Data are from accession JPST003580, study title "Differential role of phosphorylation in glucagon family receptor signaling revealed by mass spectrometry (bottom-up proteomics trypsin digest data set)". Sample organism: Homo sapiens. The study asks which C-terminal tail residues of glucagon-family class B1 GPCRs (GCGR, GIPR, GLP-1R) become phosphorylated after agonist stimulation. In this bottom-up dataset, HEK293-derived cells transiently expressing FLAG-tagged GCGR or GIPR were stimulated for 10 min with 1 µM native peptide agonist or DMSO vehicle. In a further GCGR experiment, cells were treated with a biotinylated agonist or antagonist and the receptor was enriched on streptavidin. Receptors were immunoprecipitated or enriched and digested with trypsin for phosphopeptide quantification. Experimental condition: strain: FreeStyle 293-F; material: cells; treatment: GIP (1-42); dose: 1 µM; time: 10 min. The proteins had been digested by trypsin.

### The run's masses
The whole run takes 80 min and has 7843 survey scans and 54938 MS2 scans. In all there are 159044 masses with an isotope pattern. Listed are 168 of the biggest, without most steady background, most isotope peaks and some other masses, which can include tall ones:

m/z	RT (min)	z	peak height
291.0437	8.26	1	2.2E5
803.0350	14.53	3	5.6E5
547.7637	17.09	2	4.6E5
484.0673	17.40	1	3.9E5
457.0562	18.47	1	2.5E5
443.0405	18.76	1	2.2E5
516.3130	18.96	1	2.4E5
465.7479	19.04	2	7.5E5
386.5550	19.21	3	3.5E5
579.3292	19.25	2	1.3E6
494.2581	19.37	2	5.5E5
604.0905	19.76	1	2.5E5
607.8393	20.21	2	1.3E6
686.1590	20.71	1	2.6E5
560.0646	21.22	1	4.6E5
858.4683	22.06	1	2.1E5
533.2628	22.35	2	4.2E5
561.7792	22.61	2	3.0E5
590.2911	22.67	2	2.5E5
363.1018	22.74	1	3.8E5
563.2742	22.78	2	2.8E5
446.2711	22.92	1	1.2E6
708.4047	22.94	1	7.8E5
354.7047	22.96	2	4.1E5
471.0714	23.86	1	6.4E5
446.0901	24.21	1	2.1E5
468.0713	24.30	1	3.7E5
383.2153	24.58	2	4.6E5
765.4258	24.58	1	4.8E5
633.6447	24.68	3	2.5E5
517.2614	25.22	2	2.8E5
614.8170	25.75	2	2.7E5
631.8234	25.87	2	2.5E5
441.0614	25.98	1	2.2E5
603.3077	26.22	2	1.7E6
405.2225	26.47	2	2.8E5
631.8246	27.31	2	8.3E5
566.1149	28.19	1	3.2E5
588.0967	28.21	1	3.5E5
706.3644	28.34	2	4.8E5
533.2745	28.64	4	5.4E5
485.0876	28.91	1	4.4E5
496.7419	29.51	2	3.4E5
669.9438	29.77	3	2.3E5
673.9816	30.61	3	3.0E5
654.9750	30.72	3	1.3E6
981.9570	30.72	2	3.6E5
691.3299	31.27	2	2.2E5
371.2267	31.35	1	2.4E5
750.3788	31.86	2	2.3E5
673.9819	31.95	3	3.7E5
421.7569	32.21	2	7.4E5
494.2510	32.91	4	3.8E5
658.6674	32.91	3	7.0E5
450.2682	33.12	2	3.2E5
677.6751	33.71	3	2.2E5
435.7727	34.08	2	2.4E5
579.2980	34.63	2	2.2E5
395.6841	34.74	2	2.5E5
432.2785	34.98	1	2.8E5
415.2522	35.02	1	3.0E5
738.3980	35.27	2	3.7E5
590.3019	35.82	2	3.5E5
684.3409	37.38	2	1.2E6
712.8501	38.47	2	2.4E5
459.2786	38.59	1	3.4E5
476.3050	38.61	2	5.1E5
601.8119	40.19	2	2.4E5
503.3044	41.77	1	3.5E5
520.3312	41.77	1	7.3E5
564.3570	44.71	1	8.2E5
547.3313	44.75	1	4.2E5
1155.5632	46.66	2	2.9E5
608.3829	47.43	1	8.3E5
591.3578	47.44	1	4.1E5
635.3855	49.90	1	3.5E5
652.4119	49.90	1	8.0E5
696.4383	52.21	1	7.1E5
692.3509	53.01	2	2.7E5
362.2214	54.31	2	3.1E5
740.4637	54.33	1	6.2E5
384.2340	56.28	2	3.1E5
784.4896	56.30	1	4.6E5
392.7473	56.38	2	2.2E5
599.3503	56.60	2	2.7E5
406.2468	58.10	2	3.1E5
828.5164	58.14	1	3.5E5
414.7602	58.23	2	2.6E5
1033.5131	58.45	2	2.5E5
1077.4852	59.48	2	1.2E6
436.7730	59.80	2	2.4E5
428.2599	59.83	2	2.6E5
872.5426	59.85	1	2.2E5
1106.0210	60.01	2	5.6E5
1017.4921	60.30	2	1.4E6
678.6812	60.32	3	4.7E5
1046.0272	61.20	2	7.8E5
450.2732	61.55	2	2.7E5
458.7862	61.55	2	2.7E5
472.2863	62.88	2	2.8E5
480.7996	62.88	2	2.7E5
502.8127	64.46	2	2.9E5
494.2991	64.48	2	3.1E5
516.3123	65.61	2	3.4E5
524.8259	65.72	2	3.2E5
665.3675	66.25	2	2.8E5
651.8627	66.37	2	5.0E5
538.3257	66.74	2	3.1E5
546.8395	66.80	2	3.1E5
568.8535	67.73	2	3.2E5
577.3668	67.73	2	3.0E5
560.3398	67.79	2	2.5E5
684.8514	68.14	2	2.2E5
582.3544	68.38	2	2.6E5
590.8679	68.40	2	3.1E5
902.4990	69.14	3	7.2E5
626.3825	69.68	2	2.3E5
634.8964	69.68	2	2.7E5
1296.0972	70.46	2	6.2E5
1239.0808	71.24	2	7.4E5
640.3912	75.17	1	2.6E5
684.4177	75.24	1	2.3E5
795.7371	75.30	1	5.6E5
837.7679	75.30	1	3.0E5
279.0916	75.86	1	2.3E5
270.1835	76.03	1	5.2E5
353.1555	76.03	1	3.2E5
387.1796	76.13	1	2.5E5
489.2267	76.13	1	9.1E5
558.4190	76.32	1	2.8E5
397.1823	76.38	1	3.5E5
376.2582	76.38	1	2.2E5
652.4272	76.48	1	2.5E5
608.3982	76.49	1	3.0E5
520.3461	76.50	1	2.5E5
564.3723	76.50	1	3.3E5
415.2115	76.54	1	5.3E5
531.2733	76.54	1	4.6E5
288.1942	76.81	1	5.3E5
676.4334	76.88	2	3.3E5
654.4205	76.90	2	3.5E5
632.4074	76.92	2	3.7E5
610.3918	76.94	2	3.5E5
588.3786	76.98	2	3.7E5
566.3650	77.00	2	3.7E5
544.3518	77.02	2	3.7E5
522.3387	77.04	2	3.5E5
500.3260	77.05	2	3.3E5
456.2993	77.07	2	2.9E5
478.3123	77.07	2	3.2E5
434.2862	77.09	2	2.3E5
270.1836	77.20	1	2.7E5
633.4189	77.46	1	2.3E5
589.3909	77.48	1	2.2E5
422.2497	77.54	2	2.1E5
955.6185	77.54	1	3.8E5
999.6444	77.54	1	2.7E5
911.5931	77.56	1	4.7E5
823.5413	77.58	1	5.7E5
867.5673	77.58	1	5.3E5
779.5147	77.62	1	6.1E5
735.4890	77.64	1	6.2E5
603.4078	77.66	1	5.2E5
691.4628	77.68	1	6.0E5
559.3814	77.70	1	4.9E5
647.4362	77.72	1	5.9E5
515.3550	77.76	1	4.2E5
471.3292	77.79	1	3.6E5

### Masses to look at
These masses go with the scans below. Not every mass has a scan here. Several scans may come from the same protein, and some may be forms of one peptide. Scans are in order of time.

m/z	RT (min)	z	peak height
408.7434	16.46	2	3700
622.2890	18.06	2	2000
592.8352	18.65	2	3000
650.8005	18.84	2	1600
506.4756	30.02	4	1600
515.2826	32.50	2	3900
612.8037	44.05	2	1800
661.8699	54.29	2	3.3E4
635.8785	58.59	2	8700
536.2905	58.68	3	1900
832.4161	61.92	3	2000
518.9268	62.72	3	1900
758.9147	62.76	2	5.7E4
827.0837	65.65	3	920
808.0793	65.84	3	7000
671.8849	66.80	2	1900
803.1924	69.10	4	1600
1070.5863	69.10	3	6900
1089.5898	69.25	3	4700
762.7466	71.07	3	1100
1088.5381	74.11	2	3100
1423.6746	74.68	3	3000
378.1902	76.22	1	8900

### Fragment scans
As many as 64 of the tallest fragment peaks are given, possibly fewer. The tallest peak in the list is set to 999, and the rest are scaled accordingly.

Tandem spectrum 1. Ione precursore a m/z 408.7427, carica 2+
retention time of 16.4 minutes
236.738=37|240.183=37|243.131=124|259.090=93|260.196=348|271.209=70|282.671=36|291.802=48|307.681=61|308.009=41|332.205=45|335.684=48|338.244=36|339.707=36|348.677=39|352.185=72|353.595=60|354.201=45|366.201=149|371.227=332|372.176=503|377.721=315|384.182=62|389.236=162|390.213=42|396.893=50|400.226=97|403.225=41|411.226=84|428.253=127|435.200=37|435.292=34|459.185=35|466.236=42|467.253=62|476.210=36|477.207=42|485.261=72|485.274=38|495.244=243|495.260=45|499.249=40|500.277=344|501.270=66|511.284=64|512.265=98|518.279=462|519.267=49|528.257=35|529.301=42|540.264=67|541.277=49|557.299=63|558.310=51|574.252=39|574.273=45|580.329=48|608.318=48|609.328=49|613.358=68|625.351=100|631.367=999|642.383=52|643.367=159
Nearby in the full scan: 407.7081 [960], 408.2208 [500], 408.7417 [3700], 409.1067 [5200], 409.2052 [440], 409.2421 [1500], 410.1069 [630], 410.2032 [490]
Best match: LLSNELK
Confidence: low, 60%
Other candidates: -
Labelled peaks:
260.196  y(2)
371.227  y(3)-H2O
389.236  y(3)
400.226  parent-NH3 2+
411.226  b(4)-NH3
428.253  b(4)
485.274  y(4)-H2O
529.301  a(5)
540.264  b(5)-NH3
557.299  b(5)

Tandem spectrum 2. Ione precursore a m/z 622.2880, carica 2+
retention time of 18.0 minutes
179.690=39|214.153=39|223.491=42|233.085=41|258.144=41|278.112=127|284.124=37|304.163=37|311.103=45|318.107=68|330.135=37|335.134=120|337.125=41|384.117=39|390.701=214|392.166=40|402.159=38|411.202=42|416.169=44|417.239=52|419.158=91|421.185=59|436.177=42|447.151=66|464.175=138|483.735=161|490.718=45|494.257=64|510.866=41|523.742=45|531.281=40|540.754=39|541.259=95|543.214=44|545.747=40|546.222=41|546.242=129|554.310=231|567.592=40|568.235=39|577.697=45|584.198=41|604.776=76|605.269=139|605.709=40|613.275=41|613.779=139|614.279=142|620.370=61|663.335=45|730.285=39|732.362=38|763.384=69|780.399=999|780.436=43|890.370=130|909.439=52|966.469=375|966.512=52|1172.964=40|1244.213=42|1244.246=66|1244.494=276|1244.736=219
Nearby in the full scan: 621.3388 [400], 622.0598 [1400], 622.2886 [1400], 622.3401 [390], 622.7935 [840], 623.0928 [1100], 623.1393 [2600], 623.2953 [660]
Best match: YNGEPEHIER
Confidence: high, 99%
Other candidates: -
From: Delta(14)-sterol reductase LBR (LBR, Q14739)
Labelled peaks:
278.112  b(2)
284.124  int(GEP)
304.163  y(2)
318.107  b(3)-NH3
335.134  b(3)
390.701  y(6) 2+
417.239  y(3)
447.151  b(4)-NH3
464.175  b(4)
483.735  y(8) 2+
540.754  y(9) 2+
543.214  b(5)-H2O
554.310  y(4)
613.275  parent-H2O 2+
613.779  parent-NH3 2+
614.279  parent-NH3 2+ isotope
763.384  y(6)-NH3
780.399  y(6)
909.439  y(7)
966.469  y(8)

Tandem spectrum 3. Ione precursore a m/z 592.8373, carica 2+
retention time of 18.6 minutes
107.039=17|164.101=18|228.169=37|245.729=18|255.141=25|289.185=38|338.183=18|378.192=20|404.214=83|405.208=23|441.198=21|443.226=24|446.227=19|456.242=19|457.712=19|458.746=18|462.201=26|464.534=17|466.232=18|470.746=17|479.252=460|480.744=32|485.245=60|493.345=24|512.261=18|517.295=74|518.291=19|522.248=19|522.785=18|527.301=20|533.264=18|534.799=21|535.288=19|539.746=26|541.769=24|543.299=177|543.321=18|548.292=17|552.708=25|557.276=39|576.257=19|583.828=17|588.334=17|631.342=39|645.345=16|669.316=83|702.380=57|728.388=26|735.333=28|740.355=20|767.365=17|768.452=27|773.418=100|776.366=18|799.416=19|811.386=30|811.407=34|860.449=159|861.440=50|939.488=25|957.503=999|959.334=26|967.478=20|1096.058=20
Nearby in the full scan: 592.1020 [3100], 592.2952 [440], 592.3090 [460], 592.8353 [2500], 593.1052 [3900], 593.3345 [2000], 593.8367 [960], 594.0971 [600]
Best match: unassigned

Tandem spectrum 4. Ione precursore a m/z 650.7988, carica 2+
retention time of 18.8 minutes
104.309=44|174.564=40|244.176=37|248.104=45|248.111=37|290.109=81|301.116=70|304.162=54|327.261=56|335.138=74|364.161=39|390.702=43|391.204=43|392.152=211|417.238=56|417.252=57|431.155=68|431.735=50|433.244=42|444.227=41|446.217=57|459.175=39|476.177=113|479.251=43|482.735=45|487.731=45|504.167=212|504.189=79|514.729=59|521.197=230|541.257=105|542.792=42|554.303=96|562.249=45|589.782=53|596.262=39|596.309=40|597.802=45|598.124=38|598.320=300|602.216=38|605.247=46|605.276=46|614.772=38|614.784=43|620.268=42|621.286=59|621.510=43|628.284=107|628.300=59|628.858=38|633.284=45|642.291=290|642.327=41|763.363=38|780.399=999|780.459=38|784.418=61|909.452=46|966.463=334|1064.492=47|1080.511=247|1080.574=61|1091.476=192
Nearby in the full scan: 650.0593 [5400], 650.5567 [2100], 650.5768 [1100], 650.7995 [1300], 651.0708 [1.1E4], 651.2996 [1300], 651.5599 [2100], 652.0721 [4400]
Relative to scan 2, the neutral mass is about 57.02 Da heavier. The peaks in common include scan 2's y(2), y(4), y(6), y(6) 2+, y(7) and y(8). Shifted by that mass: that scan's b(2) to 335.138, b(3) to 392.152, b(4) to 521.197.
Best match: (cam)-YNGEPEHIER
Confidence: fairly high, 90%
Other candidates: -
From: Delta(14)-sterol reductase LBR (LBR, Q14739)
Labelled peaks:
301.116  int(NGE)
304.162  y(2)
335.138  b(2)
364.161  a(3)
390.702  y(6) 2+
391.204  y(6) 2+ isotope
392.152  b(3)
417.252  y(3)
446.217  y(7)-H2O 2+
504.167  b(4)-NH3
521.197  b(4)
554.303  y(4)
642.291  parent-NH3 2+
763.363  y(6)-NH3
780.399  y(6)
909.452  y(7)
966.463  y(8)
1080.511  y(9)

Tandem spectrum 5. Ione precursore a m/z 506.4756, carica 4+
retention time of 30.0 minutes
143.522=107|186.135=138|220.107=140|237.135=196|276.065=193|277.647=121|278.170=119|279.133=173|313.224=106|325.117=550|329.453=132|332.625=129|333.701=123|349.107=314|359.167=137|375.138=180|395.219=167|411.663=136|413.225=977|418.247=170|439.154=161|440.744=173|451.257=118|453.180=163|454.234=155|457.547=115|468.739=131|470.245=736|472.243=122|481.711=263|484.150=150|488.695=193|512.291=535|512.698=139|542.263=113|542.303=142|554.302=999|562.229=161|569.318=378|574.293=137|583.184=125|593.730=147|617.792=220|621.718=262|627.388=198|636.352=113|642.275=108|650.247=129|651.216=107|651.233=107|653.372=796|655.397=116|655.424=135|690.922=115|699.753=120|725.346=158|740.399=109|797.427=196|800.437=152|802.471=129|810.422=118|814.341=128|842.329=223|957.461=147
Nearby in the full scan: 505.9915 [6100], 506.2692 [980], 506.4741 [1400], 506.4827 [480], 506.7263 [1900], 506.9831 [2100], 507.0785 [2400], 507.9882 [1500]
Best match: VHC(cam)C(cam)PH(cam)GAFC(cam)DLVHTR
Confidence: medium, 65%
Other candidates: (cam)-VHC(cam)C(cam)PHGAFC(cam)DLVHTR, very low, 5%
From: Progranulin (GRN, P28799), if the peptide is right
Labelled peaks, assuming the first:
237.135  b(2)
395.219  y(3)-H2O
413.225  y(3)
453.180  b(7) 2+
488.695  b(8) 2+
512.291  y(4)
562.229  b(9) 2+
699.753  b(11) 2+
725.346  y(12)-NH3 2+
740.399  y(6)

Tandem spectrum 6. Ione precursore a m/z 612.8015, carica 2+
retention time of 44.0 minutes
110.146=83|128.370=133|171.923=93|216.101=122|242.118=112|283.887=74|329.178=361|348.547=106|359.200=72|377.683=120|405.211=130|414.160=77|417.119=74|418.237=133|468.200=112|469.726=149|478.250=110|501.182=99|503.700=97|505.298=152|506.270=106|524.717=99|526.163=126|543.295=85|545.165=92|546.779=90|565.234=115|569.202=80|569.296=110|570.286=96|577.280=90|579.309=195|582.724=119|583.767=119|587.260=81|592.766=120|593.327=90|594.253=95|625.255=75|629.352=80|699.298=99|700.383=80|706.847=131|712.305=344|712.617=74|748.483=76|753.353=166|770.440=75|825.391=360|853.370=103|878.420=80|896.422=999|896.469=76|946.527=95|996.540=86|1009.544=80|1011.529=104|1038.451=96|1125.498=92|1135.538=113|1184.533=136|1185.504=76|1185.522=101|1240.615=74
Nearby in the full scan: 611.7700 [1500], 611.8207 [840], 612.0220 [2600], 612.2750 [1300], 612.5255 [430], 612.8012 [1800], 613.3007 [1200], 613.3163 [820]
Best match: TNIAIFC(cam)ETR
Confidence: medium, 80%
Other candidates: NTIAIFC(cam)ETR, very low, 15%
From: Fatty acid CoA ligase Acsl3 (ACSL3, O95573), if the peptide is right
Labelled peaks, assuming the first:
216.101  b(2)
329.178  b(3)
405.211  y(3)
565.234  y(4)
712.305  y(5)
825.391  y(6)
878.420  y(7)-H2O
896.422  y(7)

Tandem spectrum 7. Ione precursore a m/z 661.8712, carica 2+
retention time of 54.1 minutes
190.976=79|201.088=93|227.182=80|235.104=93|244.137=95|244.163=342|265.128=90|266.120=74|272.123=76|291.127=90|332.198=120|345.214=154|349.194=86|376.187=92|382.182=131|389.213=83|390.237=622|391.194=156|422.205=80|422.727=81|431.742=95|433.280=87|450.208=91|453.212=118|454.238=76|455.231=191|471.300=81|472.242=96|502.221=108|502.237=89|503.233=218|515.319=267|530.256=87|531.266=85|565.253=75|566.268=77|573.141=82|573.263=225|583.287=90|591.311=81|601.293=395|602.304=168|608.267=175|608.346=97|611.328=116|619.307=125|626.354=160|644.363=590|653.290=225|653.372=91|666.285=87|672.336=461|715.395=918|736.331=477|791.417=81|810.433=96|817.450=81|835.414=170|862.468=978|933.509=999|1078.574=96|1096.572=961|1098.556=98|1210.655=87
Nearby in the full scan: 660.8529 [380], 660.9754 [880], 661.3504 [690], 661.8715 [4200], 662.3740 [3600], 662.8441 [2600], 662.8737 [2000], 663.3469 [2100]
Best match: LLYAFAEATVPK
Confidence: high, 98%
Other candidates: -
From: Propionyl-CoA carboxylase beta chain, mitochondrial (PCCB, P05166)
Labelled peaks:
201.088  int(AE)
244.163  y(2)
272.123  int(AEA)
349.194  y(7)-H2O 2+
390.237  b(3)
422.727  y(8)-H2O 2+
431.742  y(8) 2+
453.212  int(YAFA)
515.319  y(5)
608.346  b(5)
626.354  y(6)-H2O
644.363  y(6)
715.395  y(7)
862.468  y(8)
933.509  y(9)
1078.574  y(10)-H2O
1096.572  y(10)

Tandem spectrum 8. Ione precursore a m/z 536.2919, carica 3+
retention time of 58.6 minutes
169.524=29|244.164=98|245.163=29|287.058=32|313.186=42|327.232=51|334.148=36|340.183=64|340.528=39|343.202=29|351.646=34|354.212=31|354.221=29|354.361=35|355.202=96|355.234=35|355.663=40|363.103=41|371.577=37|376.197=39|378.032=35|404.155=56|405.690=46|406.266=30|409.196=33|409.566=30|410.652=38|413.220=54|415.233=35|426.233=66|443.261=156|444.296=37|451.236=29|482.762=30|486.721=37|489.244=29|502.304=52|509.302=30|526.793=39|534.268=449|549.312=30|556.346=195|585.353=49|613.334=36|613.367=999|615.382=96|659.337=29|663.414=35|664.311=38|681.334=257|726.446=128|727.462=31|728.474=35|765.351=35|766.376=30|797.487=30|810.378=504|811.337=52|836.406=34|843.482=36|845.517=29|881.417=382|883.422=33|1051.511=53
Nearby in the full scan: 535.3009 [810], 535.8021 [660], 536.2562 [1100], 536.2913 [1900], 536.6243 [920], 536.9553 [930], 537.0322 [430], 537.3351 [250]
Best match: (cam)-HPELFEALGIAQPK
Confidence: medium, 65%
Other candidates: H(cam)PELFEALGIAQPK, very low, 5%
From: 26S proteasome regulatory subunit 8 (PSMC5, P62195), if the peptide is right
Labelled peaks, assuming the first:
244.164  y(2)
313.186  int(IAQ)
354.212  y(3)-H2O
355.202  y(3)-NH3
355.234  int(ALGI)
405.690  b(6) 2+
426.233  y(4)-NH3
443.261  y(4)
534.268  b(4)
556.346  y(5)
613.367  y(6)
681.334  b(5)
726.446  y(7)
797.487  y(8)
810.378  b(6)
881.417  b(7)
1051.511  b(9)

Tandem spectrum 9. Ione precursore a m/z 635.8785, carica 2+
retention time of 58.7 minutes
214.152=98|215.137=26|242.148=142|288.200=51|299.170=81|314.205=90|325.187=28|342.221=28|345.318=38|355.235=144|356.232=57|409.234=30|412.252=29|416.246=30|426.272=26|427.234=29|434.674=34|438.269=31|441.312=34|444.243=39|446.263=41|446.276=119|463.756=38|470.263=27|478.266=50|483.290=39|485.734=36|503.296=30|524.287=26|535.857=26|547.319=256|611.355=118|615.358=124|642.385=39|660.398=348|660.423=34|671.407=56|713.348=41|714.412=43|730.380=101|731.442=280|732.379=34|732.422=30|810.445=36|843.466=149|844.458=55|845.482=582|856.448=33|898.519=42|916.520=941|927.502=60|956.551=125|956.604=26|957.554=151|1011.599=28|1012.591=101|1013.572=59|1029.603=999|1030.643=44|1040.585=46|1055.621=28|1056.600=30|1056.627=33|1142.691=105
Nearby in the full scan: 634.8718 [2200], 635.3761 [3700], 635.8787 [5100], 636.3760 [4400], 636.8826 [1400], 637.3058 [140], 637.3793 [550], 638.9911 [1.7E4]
Best match: (cam)-ALLANALTSALR
Confidence: fairly high, 85%
Other candidates: -
From: Transmembrane protein 33 (TMEM33, P57088)
Labelled peaks:
214.152  a(2)
215.137  int(LT)
242.148  b(2)
288.200  y(2)
299.170  int(LAN)
355.235  b(3)
412.252  int(LLAN)
426.272  b(4)
446.276  y(4)
547.319  y(5)
611.355  b(6)
642.385  y(6)-H2O
660.398  y(6)
714.412  y(7)-NH3
731.442  y(7)
845.482  y(8)
898.519  y(9)-H2O
916.520  y(9)
1011.599  y(10)-H2O
1012.591  y(10)-NH3
1029.603  y(10)
1142.691  y(11)

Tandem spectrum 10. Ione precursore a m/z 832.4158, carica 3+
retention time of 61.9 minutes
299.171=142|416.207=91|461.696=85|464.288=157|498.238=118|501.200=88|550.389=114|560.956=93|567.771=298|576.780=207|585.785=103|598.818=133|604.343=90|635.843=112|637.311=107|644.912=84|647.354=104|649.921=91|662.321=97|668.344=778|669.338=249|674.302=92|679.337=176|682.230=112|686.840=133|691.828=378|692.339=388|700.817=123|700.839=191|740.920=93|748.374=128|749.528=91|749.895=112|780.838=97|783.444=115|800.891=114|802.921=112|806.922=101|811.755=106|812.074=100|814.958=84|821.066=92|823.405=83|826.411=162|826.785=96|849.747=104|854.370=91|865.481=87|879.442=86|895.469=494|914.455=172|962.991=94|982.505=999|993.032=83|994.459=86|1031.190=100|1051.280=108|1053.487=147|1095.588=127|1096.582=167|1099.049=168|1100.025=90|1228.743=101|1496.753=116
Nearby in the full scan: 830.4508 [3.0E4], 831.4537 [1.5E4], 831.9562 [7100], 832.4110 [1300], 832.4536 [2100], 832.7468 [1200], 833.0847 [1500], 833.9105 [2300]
Best match: (cam)-LQPHEFQGGTFTISNLGM(ox)FGIK
Confidence: very low, 30%
Other candidates: -
From: Dihydrolipoyllysine-residue acetyltransferase component of pyruvate dehydrogenase complex, mitochondrial (DLAT, P10515), if the peptide is right
Labelled peaks:
299.171  b(2)
464.288  y(4)
567.771  b(10)-H2O 2+
576.780  b(10) 2+
598.818  y(11) 2+
604.343  y(6)-CH4SO
662.321  b(5)
668.344  y(6)
691.828  b(12)-H2O 2+
700.839  b(12) 2+
748.374  b(13)-H2O 2+
800.891  b(14) 2+
826.411  parent-H2O 3+
895.469  y(8)
914.455  b(16) 2+
982.505  y(9)
994.459  b(8)
1095.588  y(10)
1096.582  y(10) isotope
1099.049  y(20) 2+

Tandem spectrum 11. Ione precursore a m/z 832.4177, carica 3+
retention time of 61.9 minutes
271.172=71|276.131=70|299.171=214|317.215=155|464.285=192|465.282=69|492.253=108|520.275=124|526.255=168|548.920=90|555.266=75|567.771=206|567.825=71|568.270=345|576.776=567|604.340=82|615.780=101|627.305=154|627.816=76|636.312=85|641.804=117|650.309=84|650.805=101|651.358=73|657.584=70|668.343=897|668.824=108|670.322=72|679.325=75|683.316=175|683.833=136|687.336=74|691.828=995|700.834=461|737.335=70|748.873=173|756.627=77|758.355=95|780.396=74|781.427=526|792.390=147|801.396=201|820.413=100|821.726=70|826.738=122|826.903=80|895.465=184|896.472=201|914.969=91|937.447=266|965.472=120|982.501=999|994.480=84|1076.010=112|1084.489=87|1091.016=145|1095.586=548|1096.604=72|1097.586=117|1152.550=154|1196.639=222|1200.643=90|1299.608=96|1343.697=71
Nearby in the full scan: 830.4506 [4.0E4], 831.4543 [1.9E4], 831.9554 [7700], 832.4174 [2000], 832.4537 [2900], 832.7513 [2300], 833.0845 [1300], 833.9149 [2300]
Best match: (cam)-LQPHEFQGGTFTISNLGM(ox)FGIK
Confidence: low, 50%
Other candidates: LQPH(cam)EFQGGTFTISNLGM(ox)FGIK, very low, 5%
From: Dihydrolipoyllysine-residue acetyltransferase component of pyruvate dehydrogenase complex, mitochondrial (DLAT, P10515), if the peptide is right
Labelled peaks, assuming the first:
271.172  a(2)
299.171  b(2)
317.215  y(3)
464.285  y(4)
526.255  b(9) 2+
567.771  b(10)-H2O 2+
568.270  b(10)-NH3 2+
576.776  b(10) 2+
641.804  b(11)-NH3 2+
650.309  b(11) 2+
650.805  b(11) 2+ isotope
668.343  y(6)
691.828  b(12)-H2O 2+
700.834  b(12) 2+
748.873  b(13)-NH3 2+
781.427  y(7)
826.738  parent-NH3 3+
895.465  y(8)
896.472  y(8) isotope
937.447  b(7)
965.472  y(9)-NH3
982.501  y(9)
994.480  b(8)
1095.586  y(10)
1152.550  b(10)
1196.639  y(11)
1299.608  b(11)
1343.697  y(12)

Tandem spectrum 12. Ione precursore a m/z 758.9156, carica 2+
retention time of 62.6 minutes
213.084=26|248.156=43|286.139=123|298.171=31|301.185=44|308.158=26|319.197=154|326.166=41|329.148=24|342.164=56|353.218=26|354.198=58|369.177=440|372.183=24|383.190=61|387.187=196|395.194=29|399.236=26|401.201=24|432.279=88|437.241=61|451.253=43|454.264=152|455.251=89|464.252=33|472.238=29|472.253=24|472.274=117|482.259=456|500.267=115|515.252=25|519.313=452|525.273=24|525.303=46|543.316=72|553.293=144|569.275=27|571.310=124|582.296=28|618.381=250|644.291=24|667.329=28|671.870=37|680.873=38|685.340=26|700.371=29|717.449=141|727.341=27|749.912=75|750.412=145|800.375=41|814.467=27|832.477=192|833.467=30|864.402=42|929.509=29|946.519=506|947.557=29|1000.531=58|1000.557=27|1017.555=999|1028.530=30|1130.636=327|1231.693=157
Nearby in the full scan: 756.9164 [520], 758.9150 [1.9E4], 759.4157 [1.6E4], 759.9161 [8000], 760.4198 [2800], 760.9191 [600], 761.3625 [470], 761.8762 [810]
Best match: GVETIANDVVSLATK
Confidence: high, 99%
Other candidates: -
From: Dihydrolipoyllysine-residue acetyltransferase component of pyruvate dehydrogenase complex, mitochondrial (DLAT, P10515)
Labelled peaks:
248.156  y(2)
286.139  b(3)
301.185  y(3)-H2O
319.197  y(3)
369.177  b(4)-H2O
387.187  b(4)
401.201  int(DVVS)
432.279  y(4)
472.274  a(5)
482.259  b(5)-H2O
500.267  b(5)
519.313  y(5)
543.316  a(6)
553.293  b(6)-H2O
571.310  b(6)
618.381  y(6)
667.329  b(7)-H2O
671.870  y(13)-H2O 2+
680.873  y(13) 2+
685.340  b(7)
717.449  y(7)
749.912  parent-H2O 2+
800.375  b(8)
814.467  y(8)-H2O
832.477  y(8)
946.519  y(9)
1000.531  y(10)-NH3
1017.555  y(10)
1130.636  y(11)
1231.693  y(12)

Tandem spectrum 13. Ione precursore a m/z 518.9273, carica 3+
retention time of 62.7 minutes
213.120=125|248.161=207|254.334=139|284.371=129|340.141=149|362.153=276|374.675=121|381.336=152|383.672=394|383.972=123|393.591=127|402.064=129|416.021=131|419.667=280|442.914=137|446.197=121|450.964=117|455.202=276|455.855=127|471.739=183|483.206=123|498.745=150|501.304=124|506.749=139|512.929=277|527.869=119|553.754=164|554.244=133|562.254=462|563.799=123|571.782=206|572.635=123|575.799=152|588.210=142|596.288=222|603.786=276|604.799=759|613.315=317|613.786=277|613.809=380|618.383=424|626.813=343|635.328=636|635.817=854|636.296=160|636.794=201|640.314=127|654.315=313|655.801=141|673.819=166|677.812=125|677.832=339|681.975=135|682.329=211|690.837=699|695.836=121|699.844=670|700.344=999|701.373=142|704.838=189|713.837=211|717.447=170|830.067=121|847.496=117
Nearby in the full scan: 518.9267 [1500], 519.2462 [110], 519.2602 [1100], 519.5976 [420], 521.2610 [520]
Best match: GVETIANDVVSLATK, carrying a calcium ion in place of two protons (+37.947 Da) at an undetermined site
Confidence: low, 40%
Other candidates: -
From: Dihydrolipoyllysine-residue acetyltransferase component of pyruvate dehydrogenase complex, mitochondrial (DLAT, P10515), if the peptide is right
Labelled peaks:
248.161  y(2)
501.304  y(5)-H2O
512.929  parent-H2O 3+
575.799  y(11)-H2O 2+
618.383  y(6)
626.813  y(12)-NH3 2+
635.328  y(12) 2+
690.837  y(13)-H2O 2+
699.844  y(13) 2+
700.344  y(13) 2+ isotope
717.447  y(7)

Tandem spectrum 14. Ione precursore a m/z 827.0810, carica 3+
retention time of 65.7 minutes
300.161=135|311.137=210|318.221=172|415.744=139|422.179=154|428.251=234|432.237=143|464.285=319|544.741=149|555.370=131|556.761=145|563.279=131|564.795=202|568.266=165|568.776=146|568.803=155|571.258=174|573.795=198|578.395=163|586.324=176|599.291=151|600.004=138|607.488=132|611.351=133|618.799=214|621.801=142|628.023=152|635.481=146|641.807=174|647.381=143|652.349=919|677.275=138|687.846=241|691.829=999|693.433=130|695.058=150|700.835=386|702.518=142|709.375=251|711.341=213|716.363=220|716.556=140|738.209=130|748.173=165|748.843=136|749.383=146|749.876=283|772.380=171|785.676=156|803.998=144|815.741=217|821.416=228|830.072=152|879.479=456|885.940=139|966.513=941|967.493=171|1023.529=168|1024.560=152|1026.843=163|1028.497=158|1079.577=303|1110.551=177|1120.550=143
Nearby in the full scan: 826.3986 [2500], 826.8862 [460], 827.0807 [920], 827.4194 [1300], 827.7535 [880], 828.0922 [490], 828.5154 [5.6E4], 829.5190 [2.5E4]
Best match: (cam)-LQPHEFQGGTFTISNLGMFGIK
Confidence: very low, 20%
Other candidates: LQPH(cam)EFQGGTFTISNLGMFGIK, very low, 15%
From: Dihydrolipoyllysine-residue acetyltransferase component of pyruvate dehydrogenase complex, mitochondrial (DLAT, P10515), if the peptide is right
Labelled peaks, assuming the first:
428.251  int(ISNL)
464.285  y(4)
568.266  b(10)-NH3 2+
641.807  b(11)-NH3 2+
652.349  y(6)
691.829  b(12)-H2O 2+
700.835  b(12) 2+
821.416  parent-NH3 3+
879.479  y(8)
966.513  y(9)
1079.577  y(10)
1110.551  b(20) 2+

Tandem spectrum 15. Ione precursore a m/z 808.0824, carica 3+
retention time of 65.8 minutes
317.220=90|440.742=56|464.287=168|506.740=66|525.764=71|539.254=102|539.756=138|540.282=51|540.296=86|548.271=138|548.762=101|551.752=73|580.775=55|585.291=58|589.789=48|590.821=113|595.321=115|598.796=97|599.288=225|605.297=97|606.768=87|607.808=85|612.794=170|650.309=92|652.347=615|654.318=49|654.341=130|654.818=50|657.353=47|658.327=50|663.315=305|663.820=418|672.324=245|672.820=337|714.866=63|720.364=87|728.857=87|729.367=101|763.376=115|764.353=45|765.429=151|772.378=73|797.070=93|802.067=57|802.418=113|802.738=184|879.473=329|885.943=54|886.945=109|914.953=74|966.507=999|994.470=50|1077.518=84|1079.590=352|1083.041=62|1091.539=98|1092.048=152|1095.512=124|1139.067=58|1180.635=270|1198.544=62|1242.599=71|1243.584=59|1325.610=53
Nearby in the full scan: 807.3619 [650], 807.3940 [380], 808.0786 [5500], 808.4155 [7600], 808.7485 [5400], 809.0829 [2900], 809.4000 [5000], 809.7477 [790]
Best match: LQPHEFQGGTFTISNLGMFGIK
Confidence: high, 99%
Other candidates: -
From: Dihydrolipoyllysine-residue acetyltransferase component of pyruvate dehydrogenase complex, mitochondrial (DLAT, P10515)
Labelled peaks:
317.220  y(3)
464.287  y(4)
539.254  b(10)-H2O 2+
539.756  b(10)-NH3 2+
540.296  y(10) 2+
548.271  b(10) 2+
590.821  y(11) 2+
595.321  y(5)
605.297  b(5)
612.794  b(11)-H2O 2+
652.347  y(6)
663.315  b(12)-H2O 2+
663.820  b(12)-NH3 2+
672.324  b(12) 2+
672.820  b(12) 2+ isotope
728.857  b(13) 2+
763.376  b(14)-H2O 2+
765.429  y(7)
772.378  b(14) 2+
802.067  parent-H2O 3+
879.473  y(8)
885.943  b(16) 2+
966.507  y(9)
994.470  b(9)
1077.518  b(10)-H2O
1079.590  y(10)
1095.512  b(10)
1180.635  y(11)
1242.599  b(11)
1325.610  b(12)-H2O

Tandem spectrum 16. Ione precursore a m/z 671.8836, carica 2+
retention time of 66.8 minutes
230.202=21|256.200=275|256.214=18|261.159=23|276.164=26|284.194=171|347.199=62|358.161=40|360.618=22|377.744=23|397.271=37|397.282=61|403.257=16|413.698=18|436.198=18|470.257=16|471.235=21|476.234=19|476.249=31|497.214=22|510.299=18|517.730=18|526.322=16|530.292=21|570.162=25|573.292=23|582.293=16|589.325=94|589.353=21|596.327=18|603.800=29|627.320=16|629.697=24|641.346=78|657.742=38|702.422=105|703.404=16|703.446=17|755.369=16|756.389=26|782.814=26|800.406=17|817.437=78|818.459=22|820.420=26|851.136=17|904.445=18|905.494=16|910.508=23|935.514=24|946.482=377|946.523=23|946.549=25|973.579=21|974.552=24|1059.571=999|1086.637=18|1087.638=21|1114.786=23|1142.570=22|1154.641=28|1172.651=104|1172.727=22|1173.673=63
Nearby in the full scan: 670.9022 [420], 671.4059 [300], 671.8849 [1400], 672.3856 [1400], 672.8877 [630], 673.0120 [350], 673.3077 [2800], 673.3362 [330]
Best match: (cam)-IIIEDLLEATR
Confidence: fairly high, 85%
Other candidates: -
From: Stalled ribosome sensor GCN1 (GCN1, Q92616)
Labelled peaks:
256.200  a(2)
276.164  y(2)
284.194  b(2)
347.199  y(3)
358.161  int(IED)
397.282  b(3)
476.249  y(4)
526.322  b(4)
530.292  y(9) 2+
589.325  y(5)
641.346  b(5)
702.422  y(6)
800.406  y(7)-NH3
817.437  y(7)
946.482  y(8)
1059.571  y(9)
1154.641  y(10)-H2O
1172.651  y(10)

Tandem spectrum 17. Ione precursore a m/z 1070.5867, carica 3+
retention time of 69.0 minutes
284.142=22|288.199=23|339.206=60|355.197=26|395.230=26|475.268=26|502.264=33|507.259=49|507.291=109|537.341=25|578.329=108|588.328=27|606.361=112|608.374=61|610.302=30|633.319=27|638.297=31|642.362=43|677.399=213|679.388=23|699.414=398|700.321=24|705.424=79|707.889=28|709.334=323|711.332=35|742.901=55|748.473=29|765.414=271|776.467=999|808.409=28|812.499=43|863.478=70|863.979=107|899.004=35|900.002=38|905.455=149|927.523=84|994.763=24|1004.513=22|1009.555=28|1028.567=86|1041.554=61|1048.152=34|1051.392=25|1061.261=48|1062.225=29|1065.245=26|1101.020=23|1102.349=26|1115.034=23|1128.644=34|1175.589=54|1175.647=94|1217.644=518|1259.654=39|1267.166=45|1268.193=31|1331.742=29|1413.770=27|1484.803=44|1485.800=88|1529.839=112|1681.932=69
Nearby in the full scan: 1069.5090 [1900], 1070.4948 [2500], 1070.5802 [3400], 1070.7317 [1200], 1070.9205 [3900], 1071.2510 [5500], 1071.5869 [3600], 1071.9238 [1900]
Best match: VAPAPAAVVPPTGPGMAPVPTGVFTDIPISNIR
Confidence: high, 99%
Other candidates: -
From: Dihydrolipoyllysine-residue acetyltransferase component of pyruvate dehydrogenase complex, mitochondrial (DLAT, P10515)
Labelled peaks:
288.199  y(2)
339.206  b(4)
355.197  int(VPTG)
395.230  int(VPPT)
502.264  int(PTGVF)
507.259  int(PPTGPG)
507.291  b(6)
578.329  b(7)
588.328  y(10) 2+
677.399  b(8)
699.414  y(6)
707.889  y(13)-H2O 2+
748.473  a(9)
765.414  y(14) 2+
776.467  b(9)
812.499  y(7)
863.478  y(16) 2+
863.979  y(16) 2+ isotope
899.004  y(17) 2+
927.523  y(8)
1028.567  y(9)
1041.554  y(20) 2+
1128.644  b(13)
1175.647  y(10)
1217.644  y(24) 2+
1267.166  y(25) 2+
1331.742  y(12)
1413.770  b(16)
1484.803  b(17)
1529.839  y(14)

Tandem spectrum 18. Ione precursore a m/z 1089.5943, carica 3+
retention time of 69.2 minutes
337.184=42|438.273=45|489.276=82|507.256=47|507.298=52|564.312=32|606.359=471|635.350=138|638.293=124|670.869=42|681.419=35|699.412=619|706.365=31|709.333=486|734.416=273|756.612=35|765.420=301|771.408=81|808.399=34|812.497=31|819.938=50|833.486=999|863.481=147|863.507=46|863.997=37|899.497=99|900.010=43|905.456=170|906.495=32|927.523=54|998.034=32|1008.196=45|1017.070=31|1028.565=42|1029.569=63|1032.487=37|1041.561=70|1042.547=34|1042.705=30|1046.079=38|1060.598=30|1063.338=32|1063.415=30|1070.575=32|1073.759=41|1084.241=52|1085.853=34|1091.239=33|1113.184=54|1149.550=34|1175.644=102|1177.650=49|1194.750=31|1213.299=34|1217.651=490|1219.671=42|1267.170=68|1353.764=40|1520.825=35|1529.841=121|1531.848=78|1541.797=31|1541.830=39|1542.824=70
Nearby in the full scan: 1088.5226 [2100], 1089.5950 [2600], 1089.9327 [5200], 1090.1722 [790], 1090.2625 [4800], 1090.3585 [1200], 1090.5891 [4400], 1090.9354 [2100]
Best match: (cam)-VAPAPAAVVPPTGPGMAPVPTGVFTDIPISNIR
Confidence: very low, 35%
Other candidates: -
From: Dihydrolipoyllysine-residue acetyltransferase component of pyruvate dehydrogenase complex, mitochondrial (DLAT, P10515), if the peptide is right
Labelled peaks:
337.184  int(APAP)
438.273  int(PAAVV)
489.276  y(4)
507.256  int(PPTGPG)
564.312  b(6)
635.350  b(7)
699.412  y(6)
734.416  b(8)
765.420  y(14) 2+
812.497  y(7)
833.486  b(9)
863.481  y(16) 2+
927.523  y(8)
1028.565  y(9)
1041.561  y(20) 2+
1175.644  y(10)
1217.651  y(24) 2+
1267.170  y(25) 2+
1529.841  y(14)
1541.830  b(17)
1542.824  b(17) isotope

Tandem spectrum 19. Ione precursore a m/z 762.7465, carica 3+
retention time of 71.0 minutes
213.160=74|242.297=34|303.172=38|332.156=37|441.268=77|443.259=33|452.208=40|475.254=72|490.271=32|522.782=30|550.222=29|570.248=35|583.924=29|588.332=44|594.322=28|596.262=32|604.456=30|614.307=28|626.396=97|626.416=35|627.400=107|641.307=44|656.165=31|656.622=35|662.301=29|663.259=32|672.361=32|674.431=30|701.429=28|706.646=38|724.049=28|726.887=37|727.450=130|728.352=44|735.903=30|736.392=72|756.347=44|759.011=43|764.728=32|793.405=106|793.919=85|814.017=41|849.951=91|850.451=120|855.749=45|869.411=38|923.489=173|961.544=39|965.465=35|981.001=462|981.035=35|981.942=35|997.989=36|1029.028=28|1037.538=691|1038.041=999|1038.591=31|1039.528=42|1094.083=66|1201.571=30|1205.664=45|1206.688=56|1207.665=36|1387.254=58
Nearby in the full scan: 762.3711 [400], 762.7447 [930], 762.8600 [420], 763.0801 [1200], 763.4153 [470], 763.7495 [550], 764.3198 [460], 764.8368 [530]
Best match: VLLDFLDQHPFSFTPLIQR
Confidence: high, 99%
Other candidates: -
From: Importin-11 (IPO11, Q9UI26)
Labelled peaks:
213.160  b(2)
303.172  y(2)
441.268  b(4)
588.332  b(5)
594.322  y(10)-H2O 2+
626.396  y(5)
701.429  b(6)
726.887  y(12)-H2O 2+
727.450  y(6)
735.903  y(12) 2+
793.405  y(13) 2+
849.951  y(14) 2+
850.451  y(14) 2+ isotope
923.489  y(15) 2+
961.544  y(8)
981.001  y(16) 2+
1029.028  y(17)-NH3 2+
1037.538  y(17) 2+
1038.041  y(17) 2+ isotope
1094.083  y(18) 2+
1205.664  y(10)

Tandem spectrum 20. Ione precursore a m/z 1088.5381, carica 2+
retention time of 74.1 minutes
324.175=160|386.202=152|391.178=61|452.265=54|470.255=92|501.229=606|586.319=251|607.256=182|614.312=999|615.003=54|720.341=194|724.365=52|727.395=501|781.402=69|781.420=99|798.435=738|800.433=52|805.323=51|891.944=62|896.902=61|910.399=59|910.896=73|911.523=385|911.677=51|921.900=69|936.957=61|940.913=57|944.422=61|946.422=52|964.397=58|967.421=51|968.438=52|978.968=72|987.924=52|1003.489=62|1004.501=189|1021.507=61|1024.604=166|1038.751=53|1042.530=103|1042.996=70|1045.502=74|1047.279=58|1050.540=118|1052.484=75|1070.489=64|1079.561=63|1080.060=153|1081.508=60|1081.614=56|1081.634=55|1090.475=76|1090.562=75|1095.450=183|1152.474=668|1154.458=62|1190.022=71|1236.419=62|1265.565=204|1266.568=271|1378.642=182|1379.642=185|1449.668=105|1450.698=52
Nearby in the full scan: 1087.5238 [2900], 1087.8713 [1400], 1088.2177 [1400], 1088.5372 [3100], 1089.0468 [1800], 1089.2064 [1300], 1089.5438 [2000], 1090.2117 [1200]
Best match: (cam)-SLQDIIAILGMDELSEEDK
Confidence: medium, 75%
Other candidates: -
From: ATP synthase F(1) complex subunit beta, mitochondrial (ATP5F1B, P06576), if the peptide is right
Labelled peaks:
386.202  b(3)
391.178  y(3)
501.229  b(4)
586.319  a(5)
607.256  y(5)
614.312  b(5)
720.341  y(6)
727.395  b(6)
781.402  b(7)-NH3
798.435  b(7)
911.523  b(8)
964.397  y(8)
1024.604  b(9)
1081.634  b(10)
1095.450  y(9)
1152.474  y(10)
1265.565  y(11)
1266.568  y(11) isotope
1378.642  y(12)
1379.642  y(12) isotope
1449.668  y(13)

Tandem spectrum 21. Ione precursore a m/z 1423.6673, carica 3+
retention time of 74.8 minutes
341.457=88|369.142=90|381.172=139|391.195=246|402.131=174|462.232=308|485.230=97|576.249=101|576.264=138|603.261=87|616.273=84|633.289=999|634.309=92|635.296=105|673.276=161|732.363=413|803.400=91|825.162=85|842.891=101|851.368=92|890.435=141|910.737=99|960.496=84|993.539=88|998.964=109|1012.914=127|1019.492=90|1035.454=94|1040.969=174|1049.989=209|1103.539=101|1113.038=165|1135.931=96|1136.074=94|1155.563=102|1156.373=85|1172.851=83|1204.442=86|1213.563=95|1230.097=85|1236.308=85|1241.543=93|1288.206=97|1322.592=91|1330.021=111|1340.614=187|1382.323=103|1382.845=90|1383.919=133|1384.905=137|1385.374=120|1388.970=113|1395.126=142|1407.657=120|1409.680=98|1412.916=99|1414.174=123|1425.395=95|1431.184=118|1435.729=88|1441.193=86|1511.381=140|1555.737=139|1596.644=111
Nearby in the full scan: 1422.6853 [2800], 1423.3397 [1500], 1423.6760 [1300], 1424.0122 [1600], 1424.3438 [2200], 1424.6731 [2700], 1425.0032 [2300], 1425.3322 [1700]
Best match: no confident match

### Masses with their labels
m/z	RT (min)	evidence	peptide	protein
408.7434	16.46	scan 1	LLSNELK (uncertain)	-
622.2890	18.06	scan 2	YNGEPEHIER	LBR
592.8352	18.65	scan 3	not assigned	-
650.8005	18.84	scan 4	(cam)-YNGEPEHIER	LBR
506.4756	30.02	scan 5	VHC(cam)C(cam)PH(cam)GAFC(cam)DLVHTR (uncertain)	GRN, if the peptide is right
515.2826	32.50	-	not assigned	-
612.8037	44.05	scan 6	TNIAIFC(cam)ETR (uncertain)	ACSL3, if the peptide is right
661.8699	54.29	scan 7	LLYAFAEATVPK	PCCB
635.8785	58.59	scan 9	(cam)-ALLANALTSALR	TMEM33
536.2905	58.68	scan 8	(cam)-HPELFEALGIAQPK (uncertain)	PSMC5, if the peptide is right
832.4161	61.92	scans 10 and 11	(cam)-LQPHEFQGGTFTISNLGM(ox)FGIK (only a guess)	DLAT, if the peptide is right
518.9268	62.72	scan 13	GVETIANDVVSLATK plus a calcium ion in place of two protons (+37.947 Da), site not determined (only a guess)	DLAT, if the peptide is right
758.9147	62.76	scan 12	GVETIANDVVSLATK	DLAT
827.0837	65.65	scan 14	(cam)-LQPHEFQGGTFTISNLGMFGIK (only a guess)	DLAT, if the peptide is right
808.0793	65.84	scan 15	LQPHEFQGGTFTISNLGMFGIK	DLAT
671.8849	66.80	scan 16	(cam)-IIIEDLLEATR	GCN1
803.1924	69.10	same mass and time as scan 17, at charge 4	VAPAPAAVVPPTGPGMAPVPTGVFTDIPISNIR	DLAT
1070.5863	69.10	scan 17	VAPAPAAVVPPTGPGMAPVPTGVFTDIPISNIR	DLAT
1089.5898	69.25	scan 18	(cam)-VAPAPAAVVPPTGPGMAPVPTGVFTDIPISNIR (only a guess)	DLAT, if the peptide is right
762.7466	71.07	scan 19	VLLDFLDQHPFSFTPLIQR	IPO11
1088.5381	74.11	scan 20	(cam)-SLQDIIAILGMDELSEEDK (uncertain)	ATP5F1B, if the peptide is right
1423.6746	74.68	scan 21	not assigned	-
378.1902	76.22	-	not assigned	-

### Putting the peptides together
- Scans 12, 15 and 17: 3 peptides of Dihydrolipoyllysine-residue acetyltransferase component of pyruvate dehydrogenase complex, mitochondrial (DLAT, P10515). These scans cover residues 397-429, 533-547 and 553-574 of its 647 residues. Scans 10, 11, 13, 14 and 18 may belong here too.